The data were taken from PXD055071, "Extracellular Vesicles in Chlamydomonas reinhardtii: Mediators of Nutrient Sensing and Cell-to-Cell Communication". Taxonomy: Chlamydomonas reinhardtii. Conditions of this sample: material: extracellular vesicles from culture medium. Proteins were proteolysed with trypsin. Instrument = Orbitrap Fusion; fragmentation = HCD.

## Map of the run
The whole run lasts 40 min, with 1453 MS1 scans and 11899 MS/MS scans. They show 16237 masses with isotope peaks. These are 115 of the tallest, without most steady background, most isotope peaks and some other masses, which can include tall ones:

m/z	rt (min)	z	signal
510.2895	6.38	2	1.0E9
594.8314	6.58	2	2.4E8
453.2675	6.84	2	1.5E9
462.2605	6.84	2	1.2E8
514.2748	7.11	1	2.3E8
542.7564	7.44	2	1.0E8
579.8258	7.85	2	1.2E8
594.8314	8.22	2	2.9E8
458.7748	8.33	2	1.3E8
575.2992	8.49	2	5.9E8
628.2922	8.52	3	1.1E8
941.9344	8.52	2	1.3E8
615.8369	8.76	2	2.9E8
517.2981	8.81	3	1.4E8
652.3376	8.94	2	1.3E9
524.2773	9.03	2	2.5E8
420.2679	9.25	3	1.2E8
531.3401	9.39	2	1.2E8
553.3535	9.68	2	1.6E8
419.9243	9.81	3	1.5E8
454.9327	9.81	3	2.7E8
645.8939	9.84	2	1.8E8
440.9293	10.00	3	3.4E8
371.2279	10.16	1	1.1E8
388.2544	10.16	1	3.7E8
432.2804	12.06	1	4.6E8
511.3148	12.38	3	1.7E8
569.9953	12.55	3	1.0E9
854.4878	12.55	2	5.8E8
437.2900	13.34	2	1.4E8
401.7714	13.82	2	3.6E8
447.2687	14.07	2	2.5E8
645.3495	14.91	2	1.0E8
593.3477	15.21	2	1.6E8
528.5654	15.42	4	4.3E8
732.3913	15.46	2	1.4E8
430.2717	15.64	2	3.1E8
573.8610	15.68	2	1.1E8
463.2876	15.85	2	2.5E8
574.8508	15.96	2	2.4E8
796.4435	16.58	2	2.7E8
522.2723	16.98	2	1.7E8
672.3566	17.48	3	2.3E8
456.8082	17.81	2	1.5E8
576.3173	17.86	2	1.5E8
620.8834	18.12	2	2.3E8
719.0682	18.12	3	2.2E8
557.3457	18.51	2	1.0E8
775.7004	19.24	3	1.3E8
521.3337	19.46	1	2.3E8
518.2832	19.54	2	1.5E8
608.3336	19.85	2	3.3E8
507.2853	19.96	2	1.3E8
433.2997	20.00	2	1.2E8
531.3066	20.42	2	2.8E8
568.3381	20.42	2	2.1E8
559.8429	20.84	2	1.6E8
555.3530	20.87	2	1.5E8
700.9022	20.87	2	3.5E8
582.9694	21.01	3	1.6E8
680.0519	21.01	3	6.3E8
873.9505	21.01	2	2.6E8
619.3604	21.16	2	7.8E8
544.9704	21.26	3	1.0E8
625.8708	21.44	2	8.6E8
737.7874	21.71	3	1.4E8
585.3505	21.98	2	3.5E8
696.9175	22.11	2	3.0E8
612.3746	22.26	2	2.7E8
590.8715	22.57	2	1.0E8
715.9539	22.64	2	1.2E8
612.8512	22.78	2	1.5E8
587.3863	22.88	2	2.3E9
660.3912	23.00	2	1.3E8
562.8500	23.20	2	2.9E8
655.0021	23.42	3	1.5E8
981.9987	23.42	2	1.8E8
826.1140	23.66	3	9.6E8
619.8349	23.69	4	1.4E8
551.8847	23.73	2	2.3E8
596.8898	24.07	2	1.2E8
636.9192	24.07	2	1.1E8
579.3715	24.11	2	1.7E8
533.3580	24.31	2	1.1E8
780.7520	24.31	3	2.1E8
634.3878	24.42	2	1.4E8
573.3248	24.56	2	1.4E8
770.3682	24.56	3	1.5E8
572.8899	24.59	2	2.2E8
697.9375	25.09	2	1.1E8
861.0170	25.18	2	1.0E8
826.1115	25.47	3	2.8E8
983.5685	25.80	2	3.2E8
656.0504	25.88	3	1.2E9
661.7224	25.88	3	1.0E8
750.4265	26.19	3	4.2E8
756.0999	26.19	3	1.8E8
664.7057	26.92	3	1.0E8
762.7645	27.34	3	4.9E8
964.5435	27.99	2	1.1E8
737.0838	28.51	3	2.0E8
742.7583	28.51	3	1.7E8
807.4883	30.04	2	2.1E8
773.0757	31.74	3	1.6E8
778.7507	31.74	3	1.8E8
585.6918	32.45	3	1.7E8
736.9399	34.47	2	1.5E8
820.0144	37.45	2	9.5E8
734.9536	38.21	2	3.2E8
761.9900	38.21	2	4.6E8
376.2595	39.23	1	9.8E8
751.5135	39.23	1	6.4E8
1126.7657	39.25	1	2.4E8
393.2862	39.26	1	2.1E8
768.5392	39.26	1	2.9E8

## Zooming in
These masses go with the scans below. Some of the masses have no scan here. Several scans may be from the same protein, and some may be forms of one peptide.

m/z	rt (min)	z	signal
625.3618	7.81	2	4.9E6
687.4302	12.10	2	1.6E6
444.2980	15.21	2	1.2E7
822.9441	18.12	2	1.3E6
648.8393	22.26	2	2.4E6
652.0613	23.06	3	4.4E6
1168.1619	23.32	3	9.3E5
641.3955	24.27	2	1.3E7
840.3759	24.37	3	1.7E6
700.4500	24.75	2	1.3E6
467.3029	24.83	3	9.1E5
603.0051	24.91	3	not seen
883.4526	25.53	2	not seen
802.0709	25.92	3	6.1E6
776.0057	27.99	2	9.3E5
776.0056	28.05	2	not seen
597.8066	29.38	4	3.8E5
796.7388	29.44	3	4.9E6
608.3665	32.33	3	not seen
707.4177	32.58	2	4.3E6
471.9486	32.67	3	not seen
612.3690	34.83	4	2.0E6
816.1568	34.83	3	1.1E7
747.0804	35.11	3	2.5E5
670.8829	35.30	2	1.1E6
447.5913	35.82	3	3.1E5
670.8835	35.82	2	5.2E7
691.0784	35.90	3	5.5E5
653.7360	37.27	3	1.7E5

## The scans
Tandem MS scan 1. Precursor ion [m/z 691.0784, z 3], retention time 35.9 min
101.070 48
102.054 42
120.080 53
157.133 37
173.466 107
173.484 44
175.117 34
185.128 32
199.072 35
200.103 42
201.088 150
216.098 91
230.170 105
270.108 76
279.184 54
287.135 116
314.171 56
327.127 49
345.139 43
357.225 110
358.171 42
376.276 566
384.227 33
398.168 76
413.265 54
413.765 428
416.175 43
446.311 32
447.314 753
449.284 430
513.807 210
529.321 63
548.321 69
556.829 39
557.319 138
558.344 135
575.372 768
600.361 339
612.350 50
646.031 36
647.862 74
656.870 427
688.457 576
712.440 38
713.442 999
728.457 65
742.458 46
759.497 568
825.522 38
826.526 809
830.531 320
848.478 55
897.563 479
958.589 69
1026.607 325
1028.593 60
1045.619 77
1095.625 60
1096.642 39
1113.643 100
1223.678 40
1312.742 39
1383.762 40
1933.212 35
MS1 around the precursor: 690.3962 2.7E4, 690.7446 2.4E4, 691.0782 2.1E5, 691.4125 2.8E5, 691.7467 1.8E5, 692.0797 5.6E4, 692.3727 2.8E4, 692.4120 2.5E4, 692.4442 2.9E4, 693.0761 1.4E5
Likeliest peptide: (tmt)-AVEALLAESQAALQAK(tmt)
Est. probability: 99%
Fragment assignments: Q immonium = 101.070 | E immonium = 102.054 | internal AL-CO = 157.133 | internal AL = 185.128 | internal QA = 200.103 | internal EA = 201.088 | internal SQ = 216.098 | tag ion = 230.170 | internal SQA = 287.135 | internal EAL = 314.171 | internal ESQ = 345.139 | internal SQAA = 358.171 | y1+ = 376.276 | internal QAAL = 384.227 | y2+ = 447.314 | b3+ = 529.321 | y3-NH3+ = 558.344 | y3+ = 575.372 | b4+ = 600.361 | y4+ = 688.457 | b5+ = 713.442 | y5-NH3+ = 742.458 | y5+ = 759.497 | b6+ = 826.526 | y6+ = 830.531 | b7+ = 897.563 | y7+ = 958.589 | b8+ = 1026.607 | y8-NH3+ = 1028.593 | y8+ = 1045.619 | b9-H2O+ = 1095.625 | b9+ = 1113.643 | b10-H2O+ = 1223.678 | b11+ = 1312.742 | b12+ = 1383.762

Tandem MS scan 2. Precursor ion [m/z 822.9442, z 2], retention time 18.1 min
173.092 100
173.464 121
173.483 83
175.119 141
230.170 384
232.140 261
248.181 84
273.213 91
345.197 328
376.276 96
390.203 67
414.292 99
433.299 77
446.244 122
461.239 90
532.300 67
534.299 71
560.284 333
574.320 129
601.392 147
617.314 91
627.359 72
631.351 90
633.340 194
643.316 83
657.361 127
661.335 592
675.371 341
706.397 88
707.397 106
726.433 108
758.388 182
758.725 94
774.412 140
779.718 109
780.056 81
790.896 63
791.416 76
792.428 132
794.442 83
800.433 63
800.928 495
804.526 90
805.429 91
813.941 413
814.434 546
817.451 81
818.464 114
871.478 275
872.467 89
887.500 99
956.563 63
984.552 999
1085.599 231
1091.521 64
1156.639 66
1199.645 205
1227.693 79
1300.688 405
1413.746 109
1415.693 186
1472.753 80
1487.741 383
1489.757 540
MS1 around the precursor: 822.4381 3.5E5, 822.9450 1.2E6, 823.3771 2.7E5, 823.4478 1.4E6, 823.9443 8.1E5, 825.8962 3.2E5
Likeliest peptide: (tmt)-DTNTPLLTAAGEGR
Est. probability: 99%
Fragment assignments: internal TA = 173.092 | y1+ = 175.119 | tag ion = 230.170 | y2+ = 232.140 | b1+ = 345.197 | b2+ = 446.244 | a3+ = 532.300 | y11-H2O++ = 534.299 | b3+ = 560.284 | a4+ = 633.340 | b4-H2O+ = 643.316 | b4+ = 661.335 | b5+ = 758.388 | y8+ = 774.412 | prec-H2O++ = 813.941 | prec-NH3++ = 814.434 | b6+ = 871.478 | y9+ = 887.500 | a7+ = 956.563 | b7+ = 984.552 | b8+ = 1085.599 | b9+ = 1156.639 | y12+ = 1199.645 | b10+ = 1227.693 | y13+ = 1300.688 | b12+ = 1413.746

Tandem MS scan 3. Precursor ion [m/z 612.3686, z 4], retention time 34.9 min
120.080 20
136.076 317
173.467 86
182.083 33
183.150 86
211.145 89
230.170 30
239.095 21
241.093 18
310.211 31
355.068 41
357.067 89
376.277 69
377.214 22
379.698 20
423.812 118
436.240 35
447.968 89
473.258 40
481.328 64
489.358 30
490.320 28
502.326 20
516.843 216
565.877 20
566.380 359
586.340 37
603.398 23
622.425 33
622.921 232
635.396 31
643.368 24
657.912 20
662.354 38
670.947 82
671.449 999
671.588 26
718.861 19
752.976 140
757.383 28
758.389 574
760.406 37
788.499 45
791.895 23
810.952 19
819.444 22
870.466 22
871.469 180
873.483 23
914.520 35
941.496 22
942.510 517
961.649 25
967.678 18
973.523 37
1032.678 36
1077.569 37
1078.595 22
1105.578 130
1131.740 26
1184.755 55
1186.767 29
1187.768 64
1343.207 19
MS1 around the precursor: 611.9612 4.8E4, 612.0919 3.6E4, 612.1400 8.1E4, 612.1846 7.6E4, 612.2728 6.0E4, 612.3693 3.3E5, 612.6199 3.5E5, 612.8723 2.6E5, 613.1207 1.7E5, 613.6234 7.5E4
Likeliest peptide: (tmt)-EGGLGDLAYPLVADLK(tmt)K(tmt)
Est. probability: 99%
Fragment assignments: Y immonium = 136.076 | internal PL-CO = 183.150 | internal PL = 211.145 | tag ion = 230.170 | internal PLV = 310.211 | y1+ = 376.277 | y3++ = 423.812 | y8+++ = 447.968 | b3+ = 473.258 | y4++ = 481.328 | y9+++ = 502.326 | y5++ = 516.843 | y6++ = 566.380 | b4+ = 586.340 | y7++ = 622.921 | b5+ = 643.368 | y8++ = 671.449 | y9++ = 752.976 | b6+ = 758.389 | y10++ = 788.499 | b7+ = 871.469 | a8+ = 914.520 | b8+ = 942.510 | y4+ = 961.649 | y5+ = 1032.678 | b9+ = 1105.578 | y6+ = 1131.740

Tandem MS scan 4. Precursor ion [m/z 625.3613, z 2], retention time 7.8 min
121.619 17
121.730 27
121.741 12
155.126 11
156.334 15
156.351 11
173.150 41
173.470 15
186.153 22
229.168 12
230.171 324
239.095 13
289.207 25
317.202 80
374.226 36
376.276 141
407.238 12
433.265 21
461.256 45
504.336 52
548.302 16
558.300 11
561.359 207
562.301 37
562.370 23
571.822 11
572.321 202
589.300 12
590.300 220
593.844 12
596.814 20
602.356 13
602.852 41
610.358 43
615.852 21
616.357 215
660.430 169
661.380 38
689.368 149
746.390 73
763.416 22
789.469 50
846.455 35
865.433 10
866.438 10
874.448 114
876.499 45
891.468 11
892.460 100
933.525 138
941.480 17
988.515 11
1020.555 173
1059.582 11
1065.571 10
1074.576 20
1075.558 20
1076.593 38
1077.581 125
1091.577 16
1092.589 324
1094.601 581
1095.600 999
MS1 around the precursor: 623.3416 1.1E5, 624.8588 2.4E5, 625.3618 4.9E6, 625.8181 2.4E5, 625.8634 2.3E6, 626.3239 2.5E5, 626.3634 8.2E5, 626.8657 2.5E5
Likeliest peptide: (tmt)-SGSEVGQK(tmt)
Est. probability: 99%
Fragment assignments: tag ion = 230.171 | a1+ = 289.207 | b1+ = 317.202 | b2+ = 374.226 | y1+ = 376.276 | a3+ = 433.265 | b3+ = 461.256 | y2+ = 504.336 | y3+ = 561.359 | a4+ = 562.301 | b4+ = 590.300 | prec-H2O++ = 616.357 | y4+ = 660.430 | b5+ = 689.368 | b6+ = 746.390 | y5+ = 789.469 | a7+ = 846.455 | b7+ = 874.448 | y6+ = 876.499 | y7+ = 933.525

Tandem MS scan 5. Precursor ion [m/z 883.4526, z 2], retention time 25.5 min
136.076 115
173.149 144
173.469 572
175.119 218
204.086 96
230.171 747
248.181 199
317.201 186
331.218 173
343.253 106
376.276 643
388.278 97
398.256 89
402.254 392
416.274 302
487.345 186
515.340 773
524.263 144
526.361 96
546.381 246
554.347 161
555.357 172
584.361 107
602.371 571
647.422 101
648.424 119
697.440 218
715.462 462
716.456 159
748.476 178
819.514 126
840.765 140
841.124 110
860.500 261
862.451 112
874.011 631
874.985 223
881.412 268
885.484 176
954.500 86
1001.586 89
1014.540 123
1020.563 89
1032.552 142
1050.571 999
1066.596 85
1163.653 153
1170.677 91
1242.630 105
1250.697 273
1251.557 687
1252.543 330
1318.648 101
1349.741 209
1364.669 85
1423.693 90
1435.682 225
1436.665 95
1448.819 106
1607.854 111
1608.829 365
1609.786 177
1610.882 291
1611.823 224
Likeliest peptide: (tmt)-TALPSADEVEYWR
Est. probability: 98%
Fragment assignments: Y immonium = 136.076 | y1+ = 175.119 | tag ion = 230.171 | b1+ = 331.218 | b2+ = 402.254 | a3+ = 487.345 | b3+ = 515.340 | y3+ = 524.263 | y6+ = 881.412 | b7+ = 885.484 | b8+ = 1014.540 | b10+ = 1242.630 | y10+ = 1251.557 | y11+ = 1364.669 | y12+ = 1435.682

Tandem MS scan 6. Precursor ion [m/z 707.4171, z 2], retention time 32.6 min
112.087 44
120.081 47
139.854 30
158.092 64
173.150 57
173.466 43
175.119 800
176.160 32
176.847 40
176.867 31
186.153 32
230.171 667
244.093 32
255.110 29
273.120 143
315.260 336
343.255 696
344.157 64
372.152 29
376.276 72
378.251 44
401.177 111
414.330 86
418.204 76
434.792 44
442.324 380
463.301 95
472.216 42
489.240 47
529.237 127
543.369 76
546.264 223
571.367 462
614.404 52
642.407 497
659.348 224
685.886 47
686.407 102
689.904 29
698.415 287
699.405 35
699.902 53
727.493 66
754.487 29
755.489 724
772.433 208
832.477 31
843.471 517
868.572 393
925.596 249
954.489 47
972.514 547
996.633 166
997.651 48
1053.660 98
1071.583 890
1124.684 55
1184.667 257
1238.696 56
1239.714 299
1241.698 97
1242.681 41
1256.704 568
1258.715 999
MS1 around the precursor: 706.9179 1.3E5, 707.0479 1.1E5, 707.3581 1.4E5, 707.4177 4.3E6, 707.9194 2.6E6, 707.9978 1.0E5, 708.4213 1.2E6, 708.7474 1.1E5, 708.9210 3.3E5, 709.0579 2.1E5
Likeliest peptide: (tmt)-LVEALLGAGADR
Est. probability: 99%
Fragment assignments: R-NH3 immonium = 112.087 | y1-NH3+ = 158.092 | y1+ = 175.119 | tag ion = 230.171 | internal GAD = 244.093 | y2-NH3+ = 273.120 | a1+ = 315.260 | b1+ = 343.255 | y3-NH3+ = 344.157 | y4-NH3+ = 401.177 | a2+ = 414.330 | y4+ = 418.204 | b2+ = 442.324 | y5-NH3+ = 472.216 | y5+ = 489.240 | y6-NH3+ = 529.237 | a3+ = 543.369 | y6+ = 546.264 | b3+ = 571.367 | b4+ = 642.407 | y7+ = 659.348 | prec-H2O++ = 698.415 | a5+ = 727.493 | b5+ = 755.489 | y8+ = 772.433 | y9+ = 843.471 | b6+ = 868.572 | b7+ = 925.596 | y10+ = 972.514 | b8+ = 996.633 | b9+ = 1053.660 | y11+ = 1071.583 | b10+ = 1124.684 | b11+ = 1239.714

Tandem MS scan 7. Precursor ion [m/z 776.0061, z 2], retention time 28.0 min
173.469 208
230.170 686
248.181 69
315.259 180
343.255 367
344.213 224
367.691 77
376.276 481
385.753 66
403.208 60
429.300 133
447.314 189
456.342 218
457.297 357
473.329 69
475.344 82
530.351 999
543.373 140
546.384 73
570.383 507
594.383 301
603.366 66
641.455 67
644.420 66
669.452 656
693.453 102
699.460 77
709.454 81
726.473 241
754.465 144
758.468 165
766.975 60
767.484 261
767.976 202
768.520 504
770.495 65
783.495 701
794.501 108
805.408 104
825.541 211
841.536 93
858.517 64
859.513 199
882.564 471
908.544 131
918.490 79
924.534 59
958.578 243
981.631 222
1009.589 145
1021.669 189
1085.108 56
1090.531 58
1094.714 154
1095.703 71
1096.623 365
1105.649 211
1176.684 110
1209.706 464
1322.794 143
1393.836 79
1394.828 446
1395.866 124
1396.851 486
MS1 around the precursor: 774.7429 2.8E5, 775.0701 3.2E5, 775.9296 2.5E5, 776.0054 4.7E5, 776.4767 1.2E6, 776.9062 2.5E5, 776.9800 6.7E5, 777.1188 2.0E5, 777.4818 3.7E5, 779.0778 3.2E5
Likeliest peptide: (tmt)-NILVVGPVPGK(tmt)
Est. probability: 99%
Fragment assignments: tag ion = 230.170 | b1+ = 344.213 | y1+ = 376.276 | a2+ = 429.300 | b2+ = 457.297 | y3+ = 530.351 | b3+ = 570.383 | a4+ = 641.455 | b4+ = 669.452 | y5+ = 726.473 | b5+ = 768.520 | y6+ = 783.495 | b6+ = 825.541 | y7+ = 882.564 | y8+ = 981.631 | b8+ = 1021.669 | y9+ = 1094.714

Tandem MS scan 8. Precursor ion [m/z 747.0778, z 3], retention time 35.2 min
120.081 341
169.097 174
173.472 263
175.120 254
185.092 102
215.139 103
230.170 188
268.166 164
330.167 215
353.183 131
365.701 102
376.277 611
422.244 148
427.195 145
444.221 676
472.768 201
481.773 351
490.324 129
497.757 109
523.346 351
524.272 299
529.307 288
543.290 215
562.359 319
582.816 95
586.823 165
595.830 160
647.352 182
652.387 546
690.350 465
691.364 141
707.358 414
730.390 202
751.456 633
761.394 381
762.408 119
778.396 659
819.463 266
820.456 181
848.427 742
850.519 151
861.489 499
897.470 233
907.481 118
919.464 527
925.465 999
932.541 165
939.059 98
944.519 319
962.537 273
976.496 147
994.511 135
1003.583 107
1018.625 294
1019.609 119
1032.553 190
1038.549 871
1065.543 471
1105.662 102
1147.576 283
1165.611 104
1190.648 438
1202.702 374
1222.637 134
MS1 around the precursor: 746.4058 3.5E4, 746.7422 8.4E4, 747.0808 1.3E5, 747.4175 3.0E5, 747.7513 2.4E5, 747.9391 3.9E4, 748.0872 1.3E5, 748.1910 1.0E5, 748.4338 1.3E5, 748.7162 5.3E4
Likeliest peptide: (tmt)-LFSTNDSAVAALEQWK(tmt) picked at isotope +1
Est. probability: 99%
Fragment assignments: F immonium = 120.081 | tag ion = 230.170 | y1+ = 376.277 | b2+ = 490.324 | y7-NH3++ = 529.307 | y2+ = 562.359 | y4+ = 819.463 | b6+ = 907.481 | y5+ = 932.541 | b7-H2O+ = 976.496 | b7+ = 994.511 | y6+ = 1003.583 | b8+ = 1065.543 | b9-NH3+ = 1147.576

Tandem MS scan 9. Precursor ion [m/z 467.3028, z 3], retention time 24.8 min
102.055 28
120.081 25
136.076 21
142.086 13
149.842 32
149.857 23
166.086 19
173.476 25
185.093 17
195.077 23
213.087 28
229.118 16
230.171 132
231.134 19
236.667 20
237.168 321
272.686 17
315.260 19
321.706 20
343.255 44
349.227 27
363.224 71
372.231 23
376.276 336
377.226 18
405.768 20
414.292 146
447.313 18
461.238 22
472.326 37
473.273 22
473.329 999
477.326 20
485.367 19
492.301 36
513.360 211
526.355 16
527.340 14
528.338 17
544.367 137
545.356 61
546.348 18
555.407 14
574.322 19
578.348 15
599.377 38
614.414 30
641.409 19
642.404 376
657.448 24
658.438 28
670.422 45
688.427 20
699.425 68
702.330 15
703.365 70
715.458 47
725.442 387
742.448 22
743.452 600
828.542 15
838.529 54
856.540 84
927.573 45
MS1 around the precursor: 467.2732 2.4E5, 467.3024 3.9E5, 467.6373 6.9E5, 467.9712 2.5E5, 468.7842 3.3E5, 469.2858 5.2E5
Likeliest peptide: (tmt)-LAVETLAPK(tmt)
Est. probability: 99%
Fragment assignments: E immonium = 102.055 | internal VE = 229.118 | tag ion = 230.171 | y2++ = 237.168 | y3++ = 272.686 | a1+ = 315.260 | b1+ = 343.255 | y1+ = 376.276 | b2+ = 414.292 | y2+ = 473.329 | a3+ = 485.367 | b3+ = 513.360 | y3-H2O+ = 526.355 | y3-NH3+ = 527.340 | y3+ = 544.367 | b4+ = 642.404 | y4+ = 657.448 | a5+ = 715.458 | b5-H2O+ = 725.442 | b5+ = 743.452 | a6+ = 828.542 | b6-H2O+ = 838.529 | b6+ = 856.540 | b7+ = 927.573

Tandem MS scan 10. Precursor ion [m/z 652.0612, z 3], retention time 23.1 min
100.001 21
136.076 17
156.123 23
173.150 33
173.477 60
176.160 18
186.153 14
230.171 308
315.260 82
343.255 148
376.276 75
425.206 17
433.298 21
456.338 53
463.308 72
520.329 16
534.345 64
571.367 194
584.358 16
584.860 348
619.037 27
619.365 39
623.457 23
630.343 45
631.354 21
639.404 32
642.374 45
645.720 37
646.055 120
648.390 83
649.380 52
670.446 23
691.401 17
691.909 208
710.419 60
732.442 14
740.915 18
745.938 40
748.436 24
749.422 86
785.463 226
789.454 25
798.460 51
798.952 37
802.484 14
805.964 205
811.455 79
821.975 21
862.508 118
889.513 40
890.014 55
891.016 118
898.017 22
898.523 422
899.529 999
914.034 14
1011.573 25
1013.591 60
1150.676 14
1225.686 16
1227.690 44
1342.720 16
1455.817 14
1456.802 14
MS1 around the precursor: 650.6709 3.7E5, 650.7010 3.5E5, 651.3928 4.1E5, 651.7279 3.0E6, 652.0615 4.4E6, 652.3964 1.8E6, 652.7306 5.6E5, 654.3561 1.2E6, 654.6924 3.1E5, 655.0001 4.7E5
Likeliest peptide: (tmt)-ILDVDK(tmt)YNASK(tmt) picked at isotope +1
Est. probability: 99%
Fragment assignments: Y immonium = 136.076 | tag ion = 230.171 | a1+ = 315.260 | b1+ = 343.255 | y1+ = 376.276 | b2+ = 456.338 | y2+ = 463.308 | y3+ = 534.345 | b3+ = 571.367 | y6++ = 584.860 | y7++ = 642.374 | prec-H2O+++ = 645.720 | prec-NH3+++ = 646.055 | y4+ = 648.390 | y8++ = 691.909 | b8++ = 710.419 | y9-NH3++ = 740.915 | b9++ = 745.938 | y9++ = 749.422 | b5+ = 785.463 | b10++ = 789.454 | y10++ = 805.964 | y5+ = 811.455

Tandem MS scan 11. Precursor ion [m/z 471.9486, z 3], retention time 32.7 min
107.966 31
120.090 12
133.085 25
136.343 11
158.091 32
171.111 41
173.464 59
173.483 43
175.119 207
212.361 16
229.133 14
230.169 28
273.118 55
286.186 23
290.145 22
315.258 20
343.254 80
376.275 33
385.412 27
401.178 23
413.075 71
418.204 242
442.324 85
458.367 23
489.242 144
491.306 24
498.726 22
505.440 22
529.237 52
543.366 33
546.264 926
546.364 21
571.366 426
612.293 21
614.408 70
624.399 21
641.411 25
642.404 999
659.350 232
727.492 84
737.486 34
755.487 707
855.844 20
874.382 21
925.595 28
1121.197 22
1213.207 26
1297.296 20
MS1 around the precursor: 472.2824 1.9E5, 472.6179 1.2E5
Same neutral mass as scan 6, in a different charge state and at about the same time. The peaks in common include scan 6's b4+, b5+, b7+, y1+, y4+, y5+, y6+ and y7+.
Likeliest peptide: (tmt)-LVEALLGAGADR
Est. probability: 99%
Fragment assignments: y1-NH3+ = 158.091 | internal LG = 171.111 | y1+ = 175.119 | tag ion = 230.169 | y2-NH3+ = 273.118 | y2+ = 290.145 | a1+ = 315.258 | b1+ = 343.254 | y4-NH3+ = 401.178 | y4+ = 418.204 | b2+ = 442.324 | y5+ = 489.242 | y6-NH3+ = 529.237 | a3+ = 543.366 | y6+ = 546.264 | b3+ = 571.366 | a4+ = 614.408 | b4+ = 642.404 | y7+ = 659.350 | a5+ = 727.492 | b5+ = 755.487 | b7+ = 925.595

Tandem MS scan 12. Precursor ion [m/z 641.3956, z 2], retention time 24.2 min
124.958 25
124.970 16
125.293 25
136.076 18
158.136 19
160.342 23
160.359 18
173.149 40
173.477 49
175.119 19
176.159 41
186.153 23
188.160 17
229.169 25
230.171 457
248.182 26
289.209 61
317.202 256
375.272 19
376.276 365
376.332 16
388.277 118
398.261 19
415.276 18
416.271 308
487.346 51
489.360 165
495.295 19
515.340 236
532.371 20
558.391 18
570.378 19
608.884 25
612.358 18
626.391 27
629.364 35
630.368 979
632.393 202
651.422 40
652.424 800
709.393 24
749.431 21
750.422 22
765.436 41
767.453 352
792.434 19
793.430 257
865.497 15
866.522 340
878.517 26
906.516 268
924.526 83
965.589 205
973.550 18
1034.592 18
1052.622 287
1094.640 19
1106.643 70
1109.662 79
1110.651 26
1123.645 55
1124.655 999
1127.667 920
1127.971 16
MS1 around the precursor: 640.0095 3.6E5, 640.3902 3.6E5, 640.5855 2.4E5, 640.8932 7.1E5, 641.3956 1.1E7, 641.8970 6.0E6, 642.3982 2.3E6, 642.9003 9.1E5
Likeliest peptide: (tmt)-SVVDYLK(tmt)
Est. probability: 99%
Fragment assignments: Y immonium = 136.076 | tag ion = 230.171 | a1+ = 289.209 | b1+ = 317.202 | y1+ = 376.276 | a2+ = 388.277 | b2-H2O+ = 398.261 | b2+ = 416.271 | a3+ = 487.346 | y2+ = 489.360 | b3+ = 515.340 | b4-H2O+ = 612.358 | b4+ = 630.368 | prec-H2O++ = 632.393 | y3+ = 652.424 | y4-NH3+ = 750.422 | a5+ = 765.436 | y4+ = 767.453 | b5+ = 793.430 | y5+ = 866.522 | a6+ = 878.517 | b6+ = 906.516 | y6+ = 965.589

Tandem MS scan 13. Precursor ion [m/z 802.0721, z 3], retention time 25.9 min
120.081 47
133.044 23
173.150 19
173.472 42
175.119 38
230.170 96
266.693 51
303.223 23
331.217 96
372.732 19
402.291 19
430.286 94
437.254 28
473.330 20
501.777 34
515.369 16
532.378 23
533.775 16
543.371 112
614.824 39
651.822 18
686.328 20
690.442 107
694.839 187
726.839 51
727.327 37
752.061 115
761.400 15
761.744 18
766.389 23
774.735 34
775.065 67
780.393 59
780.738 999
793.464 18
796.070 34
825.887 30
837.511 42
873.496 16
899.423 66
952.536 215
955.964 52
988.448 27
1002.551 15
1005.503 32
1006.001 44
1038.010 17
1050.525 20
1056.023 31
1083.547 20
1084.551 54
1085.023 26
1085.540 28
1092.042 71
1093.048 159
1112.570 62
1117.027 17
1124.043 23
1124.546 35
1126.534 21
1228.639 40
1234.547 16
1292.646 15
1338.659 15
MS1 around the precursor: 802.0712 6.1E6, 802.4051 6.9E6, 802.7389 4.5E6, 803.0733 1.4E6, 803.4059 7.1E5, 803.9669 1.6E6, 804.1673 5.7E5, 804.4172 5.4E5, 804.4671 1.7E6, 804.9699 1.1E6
Likeliest peptide: (tmt)-TVLFFDC(cam)PEEEM(ox)EK(tmt)R
Est. probability: 99%
Fragment assignments: F immonium = 120.081 | C(cam) immonium = 133.044 | y1+ = 175.119 | tag ion = 230.170 | y2++ = 266.693 | a1+ = 303.223 | b1+ = 331.217 | a2+ = 402.291 | b2+ = 430.286 | y6-CH4SO++ = 501.777 | a3+ = 515.369 | y2+ = 532.378 | y6++ = 533.775 | b3+ = 543.371 | b4+ = 690.442 | y9-CH4SO++ = 694.839 | y9++ = 726.839 | prec-CH4SO+++ = 780.738 | prec-H2O+++ = 796.070 | b5+ = 837.511 | y5-CH4SO+ = 873.496 | b6+ = 952.536 | b7+ = 1112.570 | y8-CH4SO+ = 1228.639 | y8+ = 1292.646 | b9+ = 1338.659

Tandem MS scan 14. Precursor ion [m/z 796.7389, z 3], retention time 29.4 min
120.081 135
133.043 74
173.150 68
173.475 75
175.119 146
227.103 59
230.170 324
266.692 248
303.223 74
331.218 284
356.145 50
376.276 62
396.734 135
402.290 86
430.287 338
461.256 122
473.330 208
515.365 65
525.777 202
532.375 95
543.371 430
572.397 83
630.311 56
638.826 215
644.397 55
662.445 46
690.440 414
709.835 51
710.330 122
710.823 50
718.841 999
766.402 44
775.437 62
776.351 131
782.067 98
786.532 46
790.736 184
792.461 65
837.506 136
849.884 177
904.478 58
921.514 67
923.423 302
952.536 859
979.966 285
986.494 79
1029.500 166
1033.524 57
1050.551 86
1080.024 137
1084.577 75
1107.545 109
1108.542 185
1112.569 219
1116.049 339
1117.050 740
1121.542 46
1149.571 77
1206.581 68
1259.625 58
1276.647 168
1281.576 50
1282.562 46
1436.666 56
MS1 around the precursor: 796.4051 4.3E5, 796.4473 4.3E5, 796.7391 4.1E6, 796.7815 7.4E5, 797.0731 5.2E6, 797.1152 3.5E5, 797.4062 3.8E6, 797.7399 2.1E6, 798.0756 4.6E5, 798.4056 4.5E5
Compared with scan 13, the neutral mass is about 16.00 Da lighter. Shared peaks include scan 13's b3+, b4+, b5+, b6+, b7+, y1+, y2+ and y2++. Shifted by that mass, divided by the ion's charge: scan 13's y6++ to 525.777, y8+ to 1276.647, y9++ to 718.841.
Likeliest peptide: (tmt)-TVLFFDC(cam)PEEEMEK(tmt)R
Est. probability: 99%
Fragment assignments: F immonium = 120.081 | C(cam) immonium = 133.043 | y1+ = 175.119 | internal PE = 227.103 | tag ion = 230.170 | y2++ = 266.692 | a1+ = 303.223 | b1+ = 331.218 | internal PEE = 356.145 | y4++ = 396.734 | a2+ = 402.290 | b2+ = 430.287 | y5++ = 461.256 | y6++ = 525.777 | y2+ = 532.375 | b3+ = 543.371 | y8-NH3++ = 630.311 | y8++ = 638.826 | y3-NH3+ = 644.397 | a4+ = 662.445 | b4+ = 690.440 | y9-H2O++ = 709.835 | y9-NH3++ = 710.330 | y9++ = 718.841 | y4-NH3+ = 775.437 | y10++ = 776.351 | prec-H2O+++ = 790.736 | y4+ = 792.461 | b5+ = 837.506 | y11++ = 849.884 | y5-NH3+ = 904.478 | y12++ = 923.423 | b6+ = 952.536 | y13++ = 979.966 | y14++ = 1029.500 | y6-NH3+ = 1033.524 | y6+ = 1050.551 | a7+ = 1084.577 | b14++ = 1107.545 | b7+ = 1112.569 | y8-NH3+ = 1259.625 | y8+ = 1276.647 | y9+ = 1436.666

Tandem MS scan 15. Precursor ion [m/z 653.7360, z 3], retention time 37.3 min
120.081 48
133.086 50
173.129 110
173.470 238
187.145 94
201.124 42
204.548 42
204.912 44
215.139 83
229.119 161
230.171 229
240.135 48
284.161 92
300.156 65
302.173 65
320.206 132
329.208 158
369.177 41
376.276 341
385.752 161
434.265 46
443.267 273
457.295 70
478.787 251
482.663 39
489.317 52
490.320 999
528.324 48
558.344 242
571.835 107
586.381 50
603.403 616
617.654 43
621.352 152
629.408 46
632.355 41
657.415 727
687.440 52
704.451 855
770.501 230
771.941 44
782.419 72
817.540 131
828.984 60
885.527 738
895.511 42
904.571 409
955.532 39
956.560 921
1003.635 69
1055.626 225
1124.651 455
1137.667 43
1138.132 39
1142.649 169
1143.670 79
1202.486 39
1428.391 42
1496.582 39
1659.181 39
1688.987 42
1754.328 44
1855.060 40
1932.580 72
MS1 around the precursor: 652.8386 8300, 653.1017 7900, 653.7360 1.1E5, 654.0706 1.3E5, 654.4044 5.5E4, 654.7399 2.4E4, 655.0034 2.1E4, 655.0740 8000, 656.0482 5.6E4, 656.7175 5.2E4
Likeliest peptide: (tmt)-VQTVLDAVSITLNK(tmt)
Est. probability: 99%
Fragment assignments: internal TV-CO = 173.129 | internal IT-CO = 187.145 | internal TV = 201.124 | internal IT = 215.139 | internal LD = 229.119 | tag ion = 230.171 | internal SIT-H2O = 284.161 | internal LDA = 300.156 | internal SIT = 302.173 | y1+ = 376.276 | b2+ = 457.295 | y2+ = 490.320 | b3+ = 558.344 | y3-NH3+ = 586.381 | y3+ = 603.403 | b4+ = 657.415 | y4+ = 704.451 | b5+ = 770.501 | y5+ = 817.540 | b6+ = 885.527 | y6+ = 904.571 | b7+ = 956.560 | y7+ = 1003.635 | b8+ = 1055.626 | b9-H2O+ = 1124.651 | b9+ = 1142.649

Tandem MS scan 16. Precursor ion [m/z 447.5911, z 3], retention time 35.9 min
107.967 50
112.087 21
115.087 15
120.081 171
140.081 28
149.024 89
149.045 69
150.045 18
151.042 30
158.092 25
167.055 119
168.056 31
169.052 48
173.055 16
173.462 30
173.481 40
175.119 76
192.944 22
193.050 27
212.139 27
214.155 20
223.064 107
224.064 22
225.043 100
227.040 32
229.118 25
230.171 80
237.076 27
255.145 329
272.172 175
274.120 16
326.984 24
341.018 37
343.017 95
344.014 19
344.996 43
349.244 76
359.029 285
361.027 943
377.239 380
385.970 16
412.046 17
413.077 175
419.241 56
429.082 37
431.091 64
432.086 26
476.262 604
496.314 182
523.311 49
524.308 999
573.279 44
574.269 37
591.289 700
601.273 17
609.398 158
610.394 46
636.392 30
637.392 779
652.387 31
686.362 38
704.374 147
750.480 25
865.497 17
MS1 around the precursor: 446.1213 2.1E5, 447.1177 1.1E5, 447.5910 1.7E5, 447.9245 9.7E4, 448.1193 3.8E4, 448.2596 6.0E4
Likeliest peptide: (tmt)-FFLIDGFPR
Est. probability: 99%
Fragment assignments: R-NH3 immonium = 112.087 | F immonium = 120.081 | y1-NH3+ = 158.092 | internal DG = 173.055 | y1+ = 175.119 | internal ID = 229.118 | tag ion = 230.171 | y2-NH3+ = 255.145 | y2+ = 272.172 | a1+ = 349.244 | b1+ = 377.239 | y3+ = 419.241 | y4+ = 476.262 | a2+ = 496.314 | b2+ = 524.308 | y5-H2O+ = 573.279 | y5+ = 591.289 | a3+ = 609.398 | b3+ = 637.392 | y6-H2O+ = 686.362 | y6+ = 704.374 | b4+ = 750.480 | b5+ = 865.497

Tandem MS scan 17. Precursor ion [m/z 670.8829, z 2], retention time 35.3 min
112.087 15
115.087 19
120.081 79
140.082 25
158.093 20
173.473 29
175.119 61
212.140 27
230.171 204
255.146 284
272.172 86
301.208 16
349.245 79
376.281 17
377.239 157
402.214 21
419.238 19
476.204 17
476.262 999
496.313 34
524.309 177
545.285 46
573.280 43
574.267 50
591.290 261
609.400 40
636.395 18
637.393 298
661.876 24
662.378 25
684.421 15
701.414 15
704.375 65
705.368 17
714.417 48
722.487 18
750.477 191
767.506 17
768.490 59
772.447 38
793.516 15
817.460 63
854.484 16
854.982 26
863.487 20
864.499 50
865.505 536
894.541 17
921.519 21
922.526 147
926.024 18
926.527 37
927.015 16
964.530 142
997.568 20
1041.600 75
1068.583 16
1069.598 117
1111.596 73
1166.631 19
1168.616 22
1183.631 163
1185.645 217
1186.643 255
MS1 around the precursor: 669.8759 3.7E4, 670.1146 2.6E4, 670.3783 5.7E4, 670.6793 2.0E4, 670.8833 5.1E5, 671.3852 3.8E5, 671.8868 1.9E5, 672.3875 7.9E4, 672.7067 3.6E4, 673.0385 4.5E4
Same neutral mass as scan 16, at another charge. Shared peaks include scan 16's b4+, b5+, y1+, y2+, y3+, y4+, y5+ and y6+.
Likeliest peptide: (tmt)-FFLIDGFPR
Est. probability: 99%
Fragment assignments: R-NH3 immonium = 112.087 | F immonium = 120.081 | y1-NH3+ = 158.093 | y1+ = 175.119 | tag ion = 230.171 | y2-NH3+ = 255.146 | y2+ = 272.172 | a1+ = 349.245 | b1+ = 377.239 | y3-NH3+ = 402.214 | y3+ = 419.238 | y4+ = 476.262 | a2+ = 496.313 | b2+ = 524.309 | y5-H2O+ = 573.280 | y5-NH3+ = 574.267 | y5+ = 591.290 | a3+ = 609.400 | b3+ = 637.393 | prec-H2O++ = 661.876 | prec-H2O++ isotope = 662.378 | y6+ = 704.375 | a4+ = 722.487 | b4+ = 750.477 | y7+ = 817.460 | b5+ = 865.505 | b6+ = 922.526 | y8+ = 964.530 | a7+ = 1041.600 | b7+ = 1069.598

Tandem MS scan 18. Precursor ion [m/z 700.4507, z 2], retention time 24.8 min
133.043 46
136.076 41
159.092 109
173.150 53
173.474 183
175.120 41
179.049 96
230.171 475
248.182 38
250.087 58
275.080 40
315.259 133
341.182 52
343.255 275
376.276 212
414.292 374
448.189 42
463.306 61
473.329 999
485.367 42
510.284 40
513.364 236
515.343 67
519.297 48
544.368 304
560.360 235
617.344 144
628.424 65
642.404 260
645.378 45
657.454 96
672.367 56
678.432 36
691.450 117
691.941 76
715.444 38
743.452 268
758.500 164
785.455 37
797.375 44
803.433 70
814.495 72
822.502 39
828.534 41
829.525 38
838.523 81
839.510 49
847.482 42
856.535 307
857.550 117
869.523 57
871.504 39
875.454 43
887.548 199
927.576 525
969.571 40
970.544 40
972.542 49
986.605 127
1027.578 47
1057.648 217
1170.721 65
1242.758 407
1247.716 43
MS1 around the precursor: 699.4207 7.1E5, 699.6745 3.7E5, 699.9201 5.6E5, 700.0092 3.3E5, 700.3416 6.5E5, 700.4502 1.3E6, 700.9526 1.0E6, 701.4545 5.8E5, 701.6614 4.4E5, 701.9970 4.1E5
Same neutral mass as scan 9, at another charge and at about the same time. Shared peaks include scan 9's b4+, b5+, b6+, b7+, y1+, y2+, y3+ and y4+.
Likeliest peptide: (tmt)-LAVETLAPK(tmt)
Est. probability: 99%
Fragment assignments: tag ion = 230.171 | a1+ = 315.259 | b1+ = 343.255 | y1+ = 376.276 | b2+ = 414.292 | y2+ = 473.329 | a3+ = 485.367 | b3+ = 513.364 | y3+ = 544.368 | b4+ = 642.404 | y4+ = 657.454 | prec-H2O++ = 691.450 | prec-NH3++ = 691.941 | b5+ = 743.452 | y5+ = 758.500 | b6-H2O+ = 838.523 | b6+ = 856.535 | y6-H2O+ = 869.523 | y6+ = 887.548 | b7+ = 927.576 | y7+ = 986.605 | y8+ = 1057.648

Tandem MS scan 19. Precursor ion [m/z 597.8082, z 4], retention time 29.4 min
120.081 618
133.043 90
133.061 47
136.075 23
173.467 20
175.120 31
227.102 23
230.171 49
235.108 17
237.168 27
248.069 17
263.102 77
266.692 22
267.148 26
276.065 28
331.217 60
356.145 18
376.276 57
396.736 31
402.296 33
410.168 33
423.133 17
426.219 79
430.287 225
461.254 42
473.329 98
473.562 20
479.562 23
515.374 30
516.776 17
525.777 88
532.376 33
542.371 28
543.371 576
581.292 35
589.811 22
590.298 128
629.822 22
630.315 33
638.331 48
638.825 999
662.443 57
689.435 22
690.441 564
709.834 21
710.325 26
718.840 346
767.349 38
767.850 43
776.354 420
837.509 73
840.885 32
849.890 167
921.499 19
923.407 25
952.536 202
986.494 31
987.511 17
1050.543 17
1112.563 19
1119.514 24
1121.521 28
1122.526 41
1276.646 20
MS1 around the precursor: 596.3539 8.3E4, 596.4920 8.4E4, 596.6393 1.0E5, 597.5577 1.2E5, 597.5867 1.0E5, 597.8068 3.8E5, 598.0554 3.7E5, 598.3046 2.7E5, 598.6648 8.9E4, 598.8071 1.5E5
Same neutral mass as scan 14, at another charge and at about the same time. The peaks in common include scan 14's y5++, y6+, y6++, y8+, y8++, y9++, y10++ and y11++.
Likeliest peptide: (tmt)-TVLFFDC(cam)PEEEMEK(tmt)R
Est. probability: 99%
Fragment assignments: F immonium = 120.081 | C(cam) immonium = 133.043 | y1+ = 175.120 | internal PE = 227.102 | tag ion = 230.171 | internal FD-CO = 235.108 | internal DC(cam)-CO = 248.069 | internal FD = 263.102 | y2++ = 266.692 | internal DC(cam) = 276.065 | b1+ = 331.217 | internal PEE = 356.145 | y4++ = 396.736 | a2+ = 402.296 | internal FFD = 410.168 | internal FDC(cam) = 423.133 | y8+++ = 426.219 | b2+ = 430.287 | y5++ = 461.254 | y9+++ = 479.562 | a3+ = 515.374 | y6-H2O++ = 516.776 | y6++ = 525.777 | y2+ = 532.376 | b3+ = 543.371 | y7-H2O++ = 581.292 | y7++ = 590.298 | y8-H2O++ = 629.822 | y8-NH3++ = 630.315 | y8++ = 638.825 | a4+ = 662.443 | b4+ = 690.441 | y9-H2O++ = 709.834 | y9-NH3++ = 710.325 | y9++ = 718.840 | y10-H2O++ = 767.349 | y10-H2O++ isotope = 767.850 | y10++ = 776.354 | b5+ = 837.509 | y11-H2O++ = 840.885 | y11++ = 849.890 | y5+ = 921.499 | b6+ = 952.536 | y6+ = 1050.543 | b7+ = 1112.563 | y8+ = 1276.646

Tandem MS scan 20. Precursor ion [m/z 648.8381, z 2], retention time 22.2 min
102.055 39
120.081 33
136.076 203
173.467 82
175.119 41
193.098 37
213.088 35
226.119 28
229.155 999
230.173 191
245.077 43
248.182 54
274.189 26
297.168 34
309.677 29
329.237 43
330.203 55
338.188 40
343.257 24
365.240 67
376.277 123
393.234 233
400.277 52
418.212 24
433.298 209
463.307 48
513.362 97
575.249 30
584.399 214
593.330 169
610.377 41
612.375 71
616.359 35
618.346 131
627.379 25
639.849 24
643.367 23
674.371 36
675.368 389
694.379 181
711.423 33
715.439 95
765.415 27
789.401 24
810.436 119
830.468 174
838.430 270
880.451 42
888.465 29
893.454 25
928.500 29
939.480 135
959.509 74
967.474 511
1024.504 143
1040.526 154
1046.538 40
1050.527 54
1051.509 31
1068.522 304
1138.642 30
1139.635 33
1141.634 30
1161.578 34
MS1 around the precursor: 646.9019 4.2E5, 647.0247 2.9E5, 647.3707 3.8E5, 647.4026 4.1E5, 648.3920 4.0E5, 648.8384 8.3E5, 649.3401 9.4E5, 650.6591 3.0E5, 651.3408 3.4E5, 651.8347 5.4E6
Likeliest peptide: (tmt)-YPQGYETPL
Est. probability: 99%
Fragment assignments: E immonium = 102.055 | Y immonium = 136.076 | internal PQ = 226.119 | y2+ = 229.155 | tag ion = 230.173 | y3+ = 330.203 | a1+ = 365.240 | b1+ = 393.234 | internal PQGYE = 575.249 | b3+ = 618.346 | b4+ = 675.368 | a5+ = 810.436 | b5+ = 838.430 | a6+ = 939.480 | b6+ = 967.474 | a7+ = 1040.526 | b7+ = 1068.522

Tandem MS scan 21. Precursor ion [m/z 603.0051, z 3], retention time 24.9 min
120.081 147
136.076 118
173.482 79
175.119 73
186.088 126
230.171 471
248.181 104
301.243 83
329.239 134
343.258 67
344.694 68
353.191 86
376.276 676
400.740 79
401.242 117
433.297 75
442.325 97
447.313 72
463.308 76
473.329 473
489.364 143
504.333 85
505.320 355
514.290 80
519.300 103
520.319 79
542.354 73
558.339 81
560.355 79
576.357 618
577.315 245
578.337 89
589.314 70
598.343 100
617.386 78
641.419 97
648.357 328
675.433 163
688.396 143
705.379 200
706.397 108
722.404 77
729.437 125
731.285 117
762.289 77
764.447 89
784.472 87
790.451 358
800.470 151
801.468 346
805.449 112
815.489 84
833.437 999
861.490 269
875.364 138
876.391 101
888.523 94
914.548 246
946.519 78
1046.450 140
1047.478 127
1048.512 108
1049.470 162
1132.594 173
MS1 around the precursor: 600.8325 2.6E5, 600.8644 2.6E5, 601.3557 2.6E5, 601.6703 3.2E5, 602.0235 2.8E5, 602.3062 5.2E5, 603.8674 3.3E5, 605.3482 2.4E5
Likeliest peptide: (tmt)-EFAAGQIADVAEK(tmt)
Est. probability: 99%
Fragment assignments: F immonium = 120.081 | internal GQ = 186.088 | tag ion = 230.171 | y1+ = 376.276 | y2+ = 505.320 | y3+ = 576.357 | b3+ = 577.315 | b4+ = 648.357 | b5+ = 705.379 | y5+ = 790.451 | b6+ = 833.437 | y6+ = 861.490 | b7+ = 946.519 | b9+ = 1132.594

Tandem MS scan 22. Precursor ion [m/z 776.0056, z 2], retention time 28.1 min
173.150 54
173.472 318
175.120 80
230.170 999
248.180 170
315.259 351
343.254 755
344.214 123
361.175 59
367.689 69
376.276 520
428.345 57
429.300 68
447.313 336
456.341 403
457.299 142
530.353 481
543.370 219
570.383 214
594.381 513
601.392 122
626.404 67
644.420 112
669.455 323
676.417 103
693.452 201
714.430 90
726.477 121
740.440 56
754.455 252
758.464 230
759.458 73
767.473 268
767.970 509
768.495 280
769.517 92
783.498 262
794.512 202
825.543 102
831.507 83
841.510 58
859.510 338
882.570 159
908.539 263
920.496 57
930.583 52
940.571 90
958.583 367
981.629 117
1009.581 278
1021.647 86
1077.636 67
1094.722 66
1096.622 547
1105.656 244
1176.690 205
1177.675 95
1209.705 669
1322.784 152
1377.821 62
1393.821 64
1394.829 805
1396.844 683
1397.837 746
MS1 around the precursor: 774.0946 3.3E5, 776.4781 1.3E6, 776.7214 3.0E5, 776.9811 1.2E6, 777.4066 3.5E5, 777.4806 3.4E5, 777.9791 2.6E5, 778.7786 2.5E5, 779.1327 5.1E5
The same precursor as scan 7 and at about the same time. The peaks in common include scan 7's b6+, y1+, y3+, y5+, y6+, y7+, y8+ and y9+.
Likeliest peptide: (tmt)-NILVVGPVPGK(tmt)
Est. probability: 99%
Fragment assignments: tag ion = 230.170 | b1+ = 344.214 | y1+ = 376.276 | a2+ = 429.300 | b2+ = 457.299 | y3+ = 530.353 | b3+ = 570.383 | b4+ = 669.455 | y5+ = 726.477 | y6+ = 783.498 | b6+ = 825.543 | y7+ = 882.570 | y8+ = 981.629 | y9+ = 1094.722

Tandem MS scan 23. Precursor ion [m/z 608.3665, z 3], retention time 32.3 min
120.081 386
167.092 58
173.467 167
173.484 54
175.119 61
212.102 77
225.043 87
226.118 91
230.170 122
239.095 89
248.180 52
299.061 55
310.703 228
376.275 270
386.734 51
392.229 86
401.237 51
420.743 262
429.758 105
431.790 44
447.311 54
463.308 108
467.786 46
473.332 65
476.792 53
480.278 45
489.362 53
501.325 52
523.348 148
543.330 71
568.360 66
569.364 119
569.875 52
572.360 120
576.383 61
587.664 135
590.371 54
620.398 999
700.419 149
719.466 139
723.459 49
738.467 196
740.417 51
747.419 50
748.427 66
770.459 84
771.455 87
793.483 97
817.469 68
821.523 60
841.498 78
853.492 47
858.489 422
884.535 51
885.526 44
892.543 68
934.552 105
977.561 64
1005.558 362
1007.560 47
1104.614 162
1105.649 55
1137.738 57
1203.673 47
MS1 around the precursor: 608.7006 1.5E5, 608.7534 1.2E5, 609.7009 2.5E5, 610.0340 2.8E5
Likeliest peptide: (tmt)-TIGAQTGFVVPFK(tmt)
Est. probability: 99%
Fragment assignments: F immonium = 120.081 | tag ion = 230.170 | y3++ = 310.703 | y1+ = 376.275 | a3+ = 473.332 | b3+ = 501.325 | y2+ = 523.348 | b4+ = 572.360 | y3+ = 620.398 | b5+ = 700.419 | y4+ = 719.466 | b7+ = 858.489 | a8+ = 977.561 | b8+ = 1005.558 | b9+ = 1104.614 | y8-H2O+ = 1105.649

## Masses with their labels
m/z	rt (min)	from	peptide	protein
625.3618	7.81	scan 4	(tmt)-SGSEVGQK(tmt)	adenylate kinase (A0A2K3E6L7)
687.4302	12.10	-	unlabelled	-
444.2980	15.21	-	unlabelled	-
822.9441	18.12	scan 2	(tmt)-DTNTPLLTAAGEGR	Uncharacterized protein (A0A2K3CS38)
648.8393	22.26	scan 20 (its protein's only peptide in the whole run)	(tmt)-YPQGYETPL	UDP-glucose 4-epimerase (A8J9S9) (rests on one peptide)
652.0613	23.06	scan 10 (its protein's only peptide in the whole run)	(tmt)-ILDVDK(tmt)YNASK(tmt) picked at isotope +1	IFT20 (rests on one peptide)
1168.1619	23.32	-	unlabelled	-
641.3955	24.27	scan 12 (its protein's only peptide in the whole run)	(tmt)-SVVDYLK(tmt)	Uncharacterized protein (A8J9F6) (rests on one peptide)
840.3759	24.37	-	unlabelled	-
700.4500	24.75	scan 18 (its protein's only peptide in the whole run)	(tmt)-LAVETLAPK(tmt)	Putative rRNA methyltransferase (A0A2K3D4Q6) (rests on one peptide)
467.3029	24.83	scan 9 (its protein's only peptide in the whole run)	(tmt)-LAVETLAPK(tmt)	Putative rRNA methyltransferase (A0A2K3D4Q6) (rests on one peptide)
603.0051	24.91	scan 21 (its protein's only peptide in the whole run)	(tmt)-EFAAGQIADVAEK(tmt)	MPN domain-containing protein (A0A2K3DEU2) (rests on one peptide)
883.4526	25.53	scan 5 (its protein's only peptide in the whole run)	(tmt)-TALPSADEVEYWR	Uncharacterized protein (A0A2K3D6B3) (rests on one peptide)
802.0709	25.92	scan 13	(tmt)-TVLFFDC(cam)PEEEM(ox)EK(tmt)R	adenylate kinase (A0A2K3E6L7)
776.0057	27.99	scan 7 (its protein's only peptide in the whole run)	(tmt)-NILVVGPVPGK(tmt)	petA (rests on one peptide)
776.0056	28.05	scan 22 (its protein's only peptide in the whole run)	(tmt)-NILVVGPVPGK(tmt)	petA (rests on one peptide)
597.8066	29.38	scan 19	(tmt)-TVLFFDC(cam)PEEEMEK(tmt)R	adenylate kinase (A0A2K3E6L7)
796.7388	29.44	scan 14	(tmt)-TVLFFDC(cam)PEEEMEK(tmt)R	adenylate kinase (A0A2K3E6L7)
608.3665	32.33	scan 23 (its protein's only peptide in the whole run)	(tmt)-TIGAQTGFVVPFK(tmt)	Pherophorin domain-containing protein (A0A2K3DZP4) (rests on one peptide)
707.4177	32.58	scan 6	(tmt)-LVEALLGAGADR	Uncharacterized protein (A0A2K3CS38)
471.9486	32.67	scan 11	(tmt)-LVEALLGAGADR	Uncharacterized protein (A0A2K3CS38)
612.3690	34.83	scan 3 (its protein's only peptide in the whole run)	(tmt)-EGGLGDLAYPLVADLK(tmt)K(tmt)	thioredoxin peroxidase (rests on one peptide)
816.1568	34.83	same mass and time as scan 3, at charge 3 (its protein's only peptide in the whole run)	(tmt)-EGGLGDLAYPLVADLK(tmt)K(tmt)	thioredoxin peroxidase (rests on one peptide)
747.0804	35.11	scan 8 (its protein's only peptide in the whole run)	(tmt)-LFSTNDSAVAALEQWK(tmt) picked at isotope +1	VHS domain-containing protein (A0A2K3DR27) (rests on one peptide)
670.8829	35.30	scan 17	(tmt)-FFLIDGFPR	adenylate kinase (A0A2K3E6L7)
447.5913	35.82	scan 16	(tmt)-FFLIDGFPR	adenylate kinase (A0A2K3E6L7)
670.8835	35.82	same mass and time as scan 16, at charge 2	(tmt)-FFLIDGFPR	adenylate kinase (A0A2K3E6L7)
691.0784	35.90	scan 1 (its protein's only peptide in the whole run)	(tmt)-AVEALLAESQAALQAK(tmt)	Kinesin-like protein (A0A2K3DV85) (rests on one peptide)
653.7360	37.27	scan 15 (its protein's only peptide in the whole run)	(tmt)-VQTVLDAVSITLNK(tmt)	Serine hydroxymethyltransferase (A8J4R9) (rests on one peptide)

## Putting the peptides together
- Scans 2, 6 and 11: 2 peptides of Uncharacterized protein (CHLRE_17g746697v5, A0A2K3CS38). These scans cover residues 89-102 and 105-116 of its 504 residues.
- Scans 4, 13, 14, 16, 17 and 19: 3 peptides of adenylate kinase (CHLRE_01g029750v5, A0A2K3E6L7). These scans cover residues 140-148, 165-179 and 321-328 of its 1747 residues.